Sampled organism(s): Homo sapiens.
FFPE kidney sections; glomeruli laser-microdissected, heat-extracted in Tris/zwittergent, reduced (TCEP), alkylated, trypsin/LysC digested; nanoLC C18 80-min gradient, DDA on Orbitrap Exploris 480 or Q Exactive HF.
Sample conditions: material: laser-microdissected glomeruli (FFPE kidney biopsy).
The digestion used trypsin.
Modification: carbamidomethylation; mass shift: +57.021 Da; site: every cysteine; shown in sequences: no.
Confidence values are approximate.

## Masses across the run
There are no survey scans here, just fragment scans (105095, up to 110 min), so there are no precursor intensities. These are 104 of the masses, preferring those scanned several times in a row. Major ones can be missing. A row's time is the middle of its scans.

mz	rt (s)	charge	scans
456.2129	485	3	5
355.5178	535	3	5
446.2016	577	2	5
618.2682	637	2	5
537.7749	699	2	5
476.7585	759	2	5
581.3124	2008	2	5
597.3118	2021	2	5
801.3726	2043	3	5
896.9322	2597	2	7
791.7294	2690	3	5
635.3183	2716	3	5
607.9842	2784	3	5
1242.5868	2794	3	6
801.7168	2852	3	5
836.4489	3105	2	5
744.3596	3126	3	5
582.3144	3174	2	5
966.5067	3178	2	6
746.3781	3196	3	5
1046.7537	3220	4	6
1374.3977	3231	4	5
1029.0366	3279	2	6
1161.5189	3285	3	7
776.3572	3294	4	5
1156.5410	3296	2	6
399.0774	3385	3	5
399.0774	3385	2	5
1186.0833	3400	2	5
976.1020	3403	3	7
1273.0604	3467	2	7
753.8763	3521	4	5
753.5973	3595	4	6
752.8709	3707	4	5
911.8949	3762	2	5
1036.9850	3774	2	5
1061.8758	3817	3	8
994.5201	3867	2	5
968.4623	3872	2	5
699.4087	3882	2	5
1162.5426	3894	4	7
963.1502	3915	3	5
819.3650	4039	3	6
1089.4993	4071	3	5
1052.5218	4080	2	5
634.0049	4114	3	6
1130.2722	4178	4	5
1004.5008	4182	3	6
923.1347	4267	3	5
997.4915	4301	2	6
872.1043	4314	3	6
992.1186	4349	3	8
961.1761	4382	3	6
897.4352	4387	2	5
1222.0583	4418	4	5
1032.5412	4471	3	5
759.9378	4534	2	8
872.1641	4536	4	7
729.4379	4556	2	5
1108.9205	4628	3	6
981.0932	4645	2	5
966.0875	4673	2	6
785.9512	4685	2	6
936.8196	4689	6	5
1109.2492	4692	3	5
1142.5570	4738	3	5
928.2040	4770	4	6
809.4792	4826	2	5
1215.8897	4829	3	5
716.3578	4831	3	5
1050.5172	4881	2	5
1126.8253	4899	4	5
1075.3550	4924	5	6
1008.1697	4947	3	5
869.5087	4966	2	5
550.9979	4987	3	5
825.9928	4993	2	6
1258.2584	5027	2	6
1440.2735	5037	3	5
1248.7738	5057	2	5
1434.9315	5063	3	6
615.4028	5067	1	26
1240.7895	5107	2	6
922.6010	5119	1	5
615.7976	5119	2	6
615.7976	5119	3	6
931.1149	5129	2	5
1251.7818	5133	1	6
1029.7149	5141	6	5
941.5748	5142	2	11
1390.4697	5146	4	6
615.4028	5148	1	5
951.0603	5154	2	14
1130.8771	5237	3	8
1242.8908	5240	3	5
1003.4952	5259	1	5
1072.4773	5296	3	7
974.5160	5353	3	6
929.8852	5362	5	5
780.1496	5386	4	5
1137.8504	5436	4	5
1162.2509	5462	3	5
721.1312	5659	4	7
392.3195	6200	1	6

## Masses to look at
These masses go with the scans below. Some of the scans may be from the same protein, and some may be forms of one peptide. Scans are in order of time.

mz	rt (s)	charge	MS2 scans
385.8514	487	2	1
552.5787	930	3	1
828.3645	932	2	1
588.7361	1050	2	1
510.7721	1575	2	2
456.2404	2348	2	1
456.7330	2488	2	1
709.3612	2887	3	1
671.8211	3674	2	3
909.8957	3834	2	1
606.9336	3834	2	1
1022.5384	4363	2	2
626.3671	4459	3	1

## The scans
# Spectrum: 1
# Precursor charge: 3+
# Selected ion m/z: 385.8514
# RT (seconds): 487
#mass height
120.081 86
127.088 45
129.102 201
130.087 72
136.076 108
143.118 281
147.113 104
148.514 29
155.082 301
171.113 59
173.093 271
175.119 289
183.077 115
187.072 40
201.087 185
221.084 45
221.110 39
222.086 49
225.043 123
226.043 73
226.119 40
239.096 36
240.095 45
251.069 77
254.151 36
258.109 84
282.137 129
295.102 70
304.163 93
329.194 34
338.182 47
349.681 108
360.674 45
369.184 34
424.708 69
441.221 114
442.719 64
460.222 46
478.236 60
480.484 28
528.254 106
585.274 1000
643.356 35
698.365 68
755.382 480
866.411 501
Annotation: none made
Possible peptides: unidentified

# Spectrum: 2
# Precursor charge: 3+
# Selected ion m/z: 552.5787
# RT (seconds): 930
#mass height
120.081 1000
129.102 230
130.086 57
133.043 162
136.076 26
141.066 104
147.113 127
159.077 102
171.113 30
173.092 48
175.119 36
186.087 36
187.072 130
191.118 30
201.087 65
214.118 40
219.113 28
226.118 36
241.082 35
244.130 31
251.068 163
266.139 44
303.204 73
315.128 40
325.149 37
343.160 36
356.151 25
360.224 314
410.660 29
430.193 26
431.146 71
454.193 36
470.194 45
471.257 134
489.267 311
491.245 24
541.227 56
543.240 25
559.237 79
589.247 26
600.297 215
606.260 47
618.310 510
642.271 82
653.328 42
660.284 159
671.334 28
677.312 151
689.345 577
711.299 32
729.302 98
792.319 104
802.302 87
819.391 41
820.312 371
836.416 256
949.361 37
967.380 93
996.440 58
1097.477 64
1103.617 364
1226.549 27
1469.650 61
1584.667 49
Annotation:
mz,ion
147.11,y1
303.20,y2
360.22,y3
489.27,y4
618.31,y5
689.35,y6
836.42,y7
996.44,y8
1097.48,y9
1226.55,y10
1469.65,y12
1584.67,y13
187.07,b2
430.19,b4
559.24,b5
660.28,b6
820.31,b7
410.66,b7²⁺
967.38,b8
129.10,y1-H2O
130.09,y1-NH3
471.26,y4-H2O
600.30,y5-H2O
671.33,y6-H2O
819.39,y7-NH3
541.23,b5-H2O
642.27,b6-H2O
802.30,b7-H2O
949.36,b8-H2O
159.08,a2
792.32,a7
173.09,internal AE-CO
191.12,internal FA-CO
201.09,internal AE
214.12,internal GK(+27.99)
219.11,internal FA
244.13,internal DK
325.15,internal EGK(+27.99)-H2O
343.16,internal EGK(+27.99)
120.08,imm F
133.04,imm C(cam)
Possible peptides:
  ADDKETCFAEEGK(+27.99)K, very likely, 90%

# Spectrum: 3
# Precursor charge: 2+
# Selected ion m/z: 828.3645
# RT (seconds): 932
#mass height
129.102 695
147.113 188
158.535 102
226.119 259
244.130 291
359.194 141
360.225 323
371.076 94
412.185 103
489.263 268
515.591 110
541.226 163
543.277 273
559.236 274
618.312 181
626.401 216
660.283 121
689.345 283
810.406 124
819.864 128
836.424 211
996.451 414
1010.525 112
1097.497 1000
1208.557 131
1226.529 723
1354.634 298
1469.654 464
Same neutral mass as scan 2, at another charge and at about the same time. Recurring here: scan 2's y4, y5, y6, y7, y8, y9, y10 and y12.
Annotation:
mz,ion
147.11,y1
360.23,y3
489.26,y4
618.31,y5
689.35,y6
836.42,y7
996.45,y8
1097.50,y9
1226.53,y10
1354.63,y11
1469.65,y12
559.24,b5
660.28,b6
129.10,y1-H2O
412.19,b4-H2O
541.23,b5-H2O
819.86,precursor-NH3²⁺
244.13,internal DK
359.19,internal KET
Possible peptides:
  ADDKETCFAEEGK(+27.99)K, very likely, 90%

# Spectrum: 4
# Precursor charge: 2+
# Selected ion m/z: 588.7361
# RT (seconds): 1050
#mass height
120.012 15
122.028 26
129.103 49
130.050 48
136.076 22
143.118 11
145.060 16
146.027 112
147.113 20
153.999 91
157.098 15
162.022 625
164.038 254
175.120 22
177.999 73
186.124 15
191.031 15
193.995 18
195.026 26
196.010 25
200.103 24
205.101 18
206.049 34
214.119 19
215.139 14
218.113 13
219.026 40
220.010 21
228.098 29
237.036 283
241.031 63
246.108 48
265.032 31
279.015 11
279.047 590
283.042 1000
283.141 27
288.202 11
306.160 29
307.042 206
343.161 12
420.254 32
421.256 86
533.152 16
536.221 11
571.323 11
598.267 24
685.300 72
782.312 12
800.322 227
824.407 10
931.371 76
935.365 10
Annotation:
mz,ion
175.12,y1
306.16,y2
598.27,y4
685.30,y5
800.32,y6
931.37,y7
145.06,b2
246.11,b3
782.31,y6-H2O
536.22,y9-H2O²⁺
228.10,b3-H2O
218.11,a3
136.08,imm Y
Possible peptides:
  SGTMN(+0.98)SYEMR, very likely, 90%

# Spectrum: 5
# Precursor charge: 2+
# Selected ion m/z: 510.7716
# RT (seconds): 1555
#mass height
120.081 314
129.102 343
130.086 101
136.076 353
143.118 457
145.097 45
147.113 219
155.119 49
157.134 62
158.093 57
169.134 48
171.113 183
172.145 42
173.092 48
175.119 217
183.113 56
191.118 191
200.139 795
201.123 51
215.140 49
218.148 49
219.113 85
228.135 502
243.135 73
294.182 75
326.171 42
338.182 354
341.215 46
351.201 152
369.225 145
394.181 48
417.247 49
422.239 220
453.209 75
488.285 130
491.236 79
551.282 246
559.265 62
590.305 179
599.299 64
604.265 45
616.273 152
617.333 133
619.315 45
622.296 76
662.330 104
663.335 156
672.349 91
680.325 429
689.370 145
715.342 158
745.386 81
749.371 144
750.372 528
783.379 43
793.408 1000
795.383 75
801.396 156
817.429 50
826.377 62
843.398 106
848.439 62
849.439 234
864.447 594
Annotation:
mz,ion
147.11,y1
294.18,y2
351.20,y3
422.24,y4
551.28,y5
680.33,y6
793.41,y7
864.45,y8
228.14,b2
341.22,b3
599.30,b5
130.09,y1-NH3
129.10,a1
200.14,a2
215.14,internal LE-CO
243.14,internal LE
120.08,imm F
Possible peptides:
  K(+27.99)ALEEAGFK, very likely, 90%

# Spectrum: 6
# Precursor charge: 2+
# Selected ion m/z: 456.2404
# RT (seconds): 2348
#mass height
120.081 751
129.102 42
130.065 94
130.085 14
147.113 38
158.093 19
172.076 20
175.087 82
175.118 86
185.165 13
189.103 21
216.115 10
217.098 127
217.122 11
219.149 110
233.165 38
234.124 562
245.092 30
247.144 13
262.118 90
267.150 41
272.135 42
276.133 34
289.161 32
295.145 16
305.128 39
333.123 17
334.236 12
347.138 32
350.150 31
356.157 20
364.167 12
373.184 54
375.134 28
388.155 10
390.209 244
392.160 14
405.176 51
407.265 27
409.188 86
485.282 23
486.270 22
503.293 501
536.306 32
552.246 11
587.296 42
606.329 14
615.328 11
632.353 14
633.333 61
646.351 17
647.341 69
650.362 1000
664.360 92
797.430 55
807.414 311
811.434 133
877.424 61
Annotation:
mz,ion
175.12,y1
289.16,y2
390.21,y3
503.29,y4
650.36,y5
797.43,y6
262.12,b2
409.19,b3
158.09,y1-NH3
272.14,y2-NH3
373.18,y3-NH3
485.28,y4-H2O
486.27,y4-NH3
632.35,y5-H2O
633.33,y5-NH3
245.09,b2-NH3
392.16,b3-NH3
234.12,a2
267.15,internal FF-CO
295.15,internal FF
120.08,imm F
Possible peptides:
  NFFLTNR, near certain, 99%

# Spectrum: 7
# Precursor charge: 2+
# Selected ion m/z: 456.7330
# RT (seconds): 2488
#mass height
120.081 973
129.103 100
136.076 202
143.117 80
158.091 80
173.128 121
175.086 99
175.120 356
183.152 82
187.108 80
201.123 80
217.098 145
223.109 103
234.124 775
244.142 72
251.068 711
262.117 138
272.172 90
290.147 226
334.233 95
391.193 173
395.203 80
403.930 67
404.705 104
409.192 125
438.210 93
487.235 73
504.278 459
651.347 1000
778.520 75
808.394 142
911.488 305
Compared with scan 6, this peptide measures about 0.99 Da heavier. Shared peaks include scan 6's b2, b3 and y1. Moved by the same mass: that scan's y2 to 290.15, y3 to 391.19, y4 to 504.28, y5 to 651.35.
Annotation:
mz,ion
175.12,y1
290.15,y2
391.19,y3
504.28,y4
651.35,y5
262.12,b2
409.19,b3
158.09,y1-NH3
234.12,a2
120.08,imm F
Possible peptides:
  NFFLTN(+0.98)R, near certain, 99%

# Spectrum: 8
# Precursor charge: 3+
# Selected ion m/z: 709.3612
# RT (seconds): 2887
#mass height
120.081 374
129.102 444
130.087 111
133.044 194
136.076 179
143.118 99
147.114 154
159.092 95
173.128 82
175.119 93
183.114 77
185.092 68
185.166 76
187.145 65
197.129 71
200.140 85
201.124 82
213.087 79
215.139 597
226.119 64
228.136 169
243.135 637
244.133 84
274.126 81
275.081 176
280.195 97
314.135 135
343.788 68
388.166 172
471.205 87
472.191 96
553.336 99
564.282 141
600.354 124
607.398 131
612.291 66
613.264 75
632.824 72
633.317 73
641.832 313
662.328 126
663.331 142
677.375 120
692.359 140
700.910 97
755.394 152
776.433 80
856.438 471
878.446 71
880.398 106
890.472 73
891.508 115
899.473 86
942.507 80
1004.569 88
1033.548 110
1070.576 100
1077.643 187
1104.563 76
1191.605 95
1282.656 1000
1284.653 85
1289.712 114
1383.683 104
Annotation:
mz,ion
147.11,y1
553.34,y4
755.39,y6
856.44,y7
1070.58,y9
1282.66,y11
641.83,y11²⁺
692.36,y12²⁺
243.14,b2
129.10,y1-H2O
130.09,y1-NH3
632.82,y11-H2O²⁺
633.32,y11-NH3²⁺
613.26,b5-NH3
215.14,a2
185.09,internal PD-CO
200.14,internal NL-CO
213.09,internal PD
228.14,internal NL
275.08,internal CN
314.14,internal TPD
388.17,internal ICN
133.04,imm C(cam)
136.08,imm Y
Possible peptides:
  LEICNLTPDTLTSDTYK(+14.02)K, toss-up, 40%

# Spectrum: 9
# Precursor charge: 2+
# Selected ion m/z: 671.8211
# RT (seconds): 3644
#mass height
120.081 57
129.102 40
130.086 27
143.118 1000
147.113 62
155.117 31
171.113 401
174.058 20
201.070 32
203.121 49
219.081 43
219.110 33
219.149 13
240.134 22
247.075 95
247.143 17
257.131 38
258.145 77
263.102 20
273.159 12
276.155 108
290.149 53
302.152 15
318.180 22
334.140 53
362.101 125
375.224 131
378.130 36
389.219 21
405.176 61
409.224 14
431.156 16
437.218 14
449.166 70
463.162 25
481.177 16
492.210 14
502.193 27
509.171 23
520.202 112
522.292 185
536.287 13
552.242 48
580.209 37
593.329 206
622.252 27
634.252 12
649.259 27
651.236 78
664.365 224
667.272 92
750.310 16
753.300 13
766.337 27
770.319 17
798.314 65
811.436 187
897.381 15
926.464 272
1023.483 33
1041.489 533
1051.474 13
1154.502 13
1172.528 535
Annotation:
mz,ion
147.11,y1
276.16,y2
375.22,y3
522.29,y4
593.33,y5
664.37,y6
811.44,y7
926.46,y8
1041.49,y9
1172.53,y10
171.11,b2
302.15,b3
750.31,b7
129.10,y1-H2O
130.09,y1-NH3
258.15,y2-H2O
1023.48,y9-H2O
143.12,a2
219.08,internal MD-CO
219.15,internal FV-CO
247.08,internal MD
247.14,internal FV
263.10,internal DF
290.15,internal FAA
318.18,internal AFV
334.14,internal DFA
362.10,internal MDD
378.13,internal DDF
389.22,internal AAFV
405.18,internal DFAA
437.22,internal FAAF
449.17,internal DDFA
509.17,internal MDDF
120.08,imm F
Possible peptides:
  AVMDDFAAFVEK, near certain, 99%

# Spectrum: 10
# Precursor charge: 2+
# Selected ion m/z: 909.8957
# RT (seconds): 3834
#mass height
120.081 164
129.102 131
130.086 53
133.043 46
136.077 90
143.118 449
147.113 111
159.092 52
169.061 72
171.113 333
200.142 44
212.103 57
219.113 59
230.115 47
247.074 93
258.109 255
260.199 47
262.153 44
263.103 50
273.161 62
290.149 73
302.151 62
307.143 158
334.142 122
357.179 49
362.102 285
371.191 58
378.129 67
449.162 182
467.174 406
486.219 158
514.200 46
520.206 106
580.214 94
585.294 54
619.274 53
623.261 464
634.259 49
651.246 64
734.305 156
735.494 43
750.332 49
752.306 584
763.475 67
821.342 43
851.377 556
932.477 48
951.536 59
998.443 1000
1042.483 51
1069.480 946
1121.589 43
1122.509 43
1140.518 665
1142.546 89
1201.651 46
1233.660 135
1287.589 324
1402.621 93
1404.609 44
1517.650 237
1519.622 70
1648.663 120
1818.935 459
Relative to scan 9, the neutral mass is about 476.15 Da heavier. The peaks in common include that scan's b2, b3 and y1. Moved by the same mass: scan 9's y2 to 752.31 (y5 here), y3 to 851.38 (y6 here), y4 to 998.44 (y7 here), y5 to 1069.48 (y8 here), y6 to 1140.52 (y9 here).
Annotation:
mz,ion
147.11,y1
307.14,y2
467.17,y3
623.26,y4
752.31,y5
851.38,y6
998.44,y7
1069.48,y8
1140.52,y9
1287.59,y10
1402.62,y11
1517.65,y12
1648.66,y13
171.11,b2
302.15,b3
821.34,b8
129.10,y1-H2O
130.09,y1-NH3
449.16,y3-H2O
734.31,y5-H2O
1122.51,y9-H2O
514.20,b5-H2O
143.12,a2
219.11,internal FA
247.07,internal MD
263.10,internal DF
290.15,internal FAA
334.14,internal DFA
362.10,internal MDD
378.13,internal DDF
120.08,imm F
133.04,imm C(cam)
Possible peptides:
  AVMDDFAAFVEK(+27.99)CCK, very likely, 90%

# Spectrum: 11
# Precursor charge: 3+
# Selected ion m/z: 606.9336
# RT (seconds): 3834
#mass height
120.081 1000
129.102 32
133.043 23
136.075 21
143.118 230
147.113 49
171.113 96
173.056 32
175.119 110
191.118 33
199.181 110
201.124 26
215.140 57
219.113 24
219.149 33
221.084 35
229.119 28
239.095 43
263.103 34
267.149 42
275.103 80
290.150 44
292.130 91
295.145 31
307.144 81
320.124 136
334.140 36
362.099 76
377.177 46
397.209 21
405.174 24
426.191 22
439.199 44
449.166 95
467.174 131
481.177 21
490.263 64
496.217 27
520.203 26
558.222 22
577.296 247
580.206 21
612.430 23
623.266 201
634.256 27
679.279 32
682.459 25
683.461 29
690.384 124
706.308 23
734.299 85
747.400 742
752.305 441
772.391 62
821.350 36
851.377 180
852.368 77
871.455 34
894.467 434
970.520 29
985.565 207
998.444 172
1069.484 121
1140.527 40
Same neutral mass as scan 10, at another charge and at about the same time. Shared peaks include that scan's y2, y3, y4, y5, y6, y7, y8 and y9.
Annotation:
mz,ion
147.11,y1
307.14,y2
467.17,y3
623.27,y4
752.31,y5
851.38,y6
426.19,y6²⁺
998.44,y7
1069.48,y8
1140.53,y9
171.11,b2
679.28,b6
821.35,b8
129.10,y1-H2O
449.17,y3-H2O
734.30,y5-H2O
143.12,a2
191.12,internal FA-CO
201.12,internal VE-CO
219.11,internal FA
229.12,internal VE
263.10,internal DF
290.15,internal FAA
334.14,internal DFA
362.10,internal MDD
405.17,internal DFAA
120.08,imm F
133.04,imm C(cam)
Possible peptides:
  AVMDDFAAFVEK(+27.99)CCK, very likely, 90%

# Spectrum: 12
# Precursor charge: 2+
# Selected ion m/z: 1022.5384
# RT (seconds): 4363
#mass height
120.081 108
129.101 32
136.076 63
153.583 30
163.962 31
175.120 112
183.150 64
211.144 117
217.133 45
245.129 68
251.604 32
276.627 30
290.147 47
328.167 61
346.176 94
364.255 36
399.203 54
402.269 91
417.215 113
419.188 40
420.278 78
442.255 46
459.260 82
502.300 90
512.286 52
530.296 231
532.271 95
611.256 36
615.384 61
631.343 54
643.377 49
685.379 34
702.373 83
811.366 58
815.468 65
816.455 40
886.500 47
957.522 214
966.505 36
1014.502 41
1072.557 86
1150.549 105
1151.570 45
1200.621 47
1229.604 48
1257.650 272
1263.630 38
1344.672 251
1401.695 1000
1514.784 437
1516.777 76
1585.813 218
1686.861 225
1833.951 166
Annotation:
mz,ion
175.12,y1
290.15,y2
419.19,y3
532.27,y4
631.34,y5
702.37,y6
815.47,y7
886.50,y8
957.52,y9
1072.56,y10
1200.62,y11
1257.65,y12
1344.67,y13
1401.70,y14
1514.78,y15
1585.81,y16
1686.86,y17
1833.95,y18
211.14,b2
459.26,b4
530.30,b5
643.38,b6
1229.60,b13
512.29,b5-H2O
183.15,a2
502.30,a5
615.38,a6
217.13,internal PF-CO
245.13,internal PF
328.17,internal PFT-H2O
346.18,internal PFT
417.22,internal PFTA
120.08,imm F
Possible peptides:
  LPFTALGSGQDAALAVLEDR, near certain, 99%

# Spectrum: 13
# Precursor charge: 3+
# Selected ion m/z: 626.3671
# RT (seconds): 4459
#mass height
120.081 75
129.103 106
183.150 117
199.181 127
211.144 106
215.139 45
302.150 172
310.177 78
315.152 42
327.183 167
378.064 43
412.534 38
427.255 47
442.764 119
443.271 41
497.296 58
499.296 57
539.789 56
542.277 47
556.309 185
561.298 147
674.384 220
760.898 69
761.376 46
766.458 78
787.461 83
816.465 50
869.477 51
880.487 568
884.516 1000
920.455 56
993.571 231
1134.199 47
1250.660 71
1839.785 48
Annotation:
mz,ion
561.30,y5
674.38,y6
787.46,y7
884.52,y8
442.76,y8²⁺
499.30,b5
556.31,b6
327.18,b7²⁺
880.49,b9
993.57,b10
497.30,b10²⁺
183.15,internal PL-CO
211.14,internal PL
Possible peptides:
  KE(+14.02)GGLGPLNIPLLADVTR, toss-up, 60%
  K(+14.02)EGGLGPLNIPLLADVTR, long shot, 25%
Localization is not certain.

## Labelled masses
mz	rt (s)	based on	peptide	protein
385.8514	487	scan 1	unlabelled	-
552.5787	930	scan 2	ADDKETCFAEEGK(+27.99)K	ALB
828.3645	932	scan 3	ADDKETCFAEEGK(+27.99)K	ALB
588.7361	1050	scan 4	SGTMN(+0.98)SYEMR	CAPN2
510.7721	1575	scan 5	K(+27.99)ALEEAGFK	CAPN2
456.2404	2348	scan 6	NFFLTNR	CAPN2
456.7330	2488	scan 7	NFFLTN(+0.98)R	CAPN2
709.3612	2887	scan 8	LEICNLTPDTLTSDTYK(+14.02)K (only a guess)	CAPN2, if the peptide is right
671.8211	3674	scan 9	AVMDDFAAFVEK	ALB
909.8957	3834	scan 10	AVMDDFAAFVEK(+27.99)CCK	ALB
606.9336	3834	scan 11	AVMDDFAAFVEK(+27.99)CCK	ALB
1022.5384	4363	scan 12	LPFTALGSGQDAALAVLEDR	PSMB10
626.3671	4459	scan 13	KE(+14.02)GGLGPLNIPLLADVTR (site uncertain)	PRDX2

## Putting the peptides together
- Scans 2, 3, 9, 10 and 11: 3 peptides of Albumin (ALB, P02768). These scans cover residues 570-598 of its 609 residues.
- Scans 4, 5, 6 and 7: 3 peptides of Calpain-2 catalytic subunit (CAPN2, P17655). These scans cover residues 451-457 and 619-637 of its 700 residues. Scan 8 may belong here too.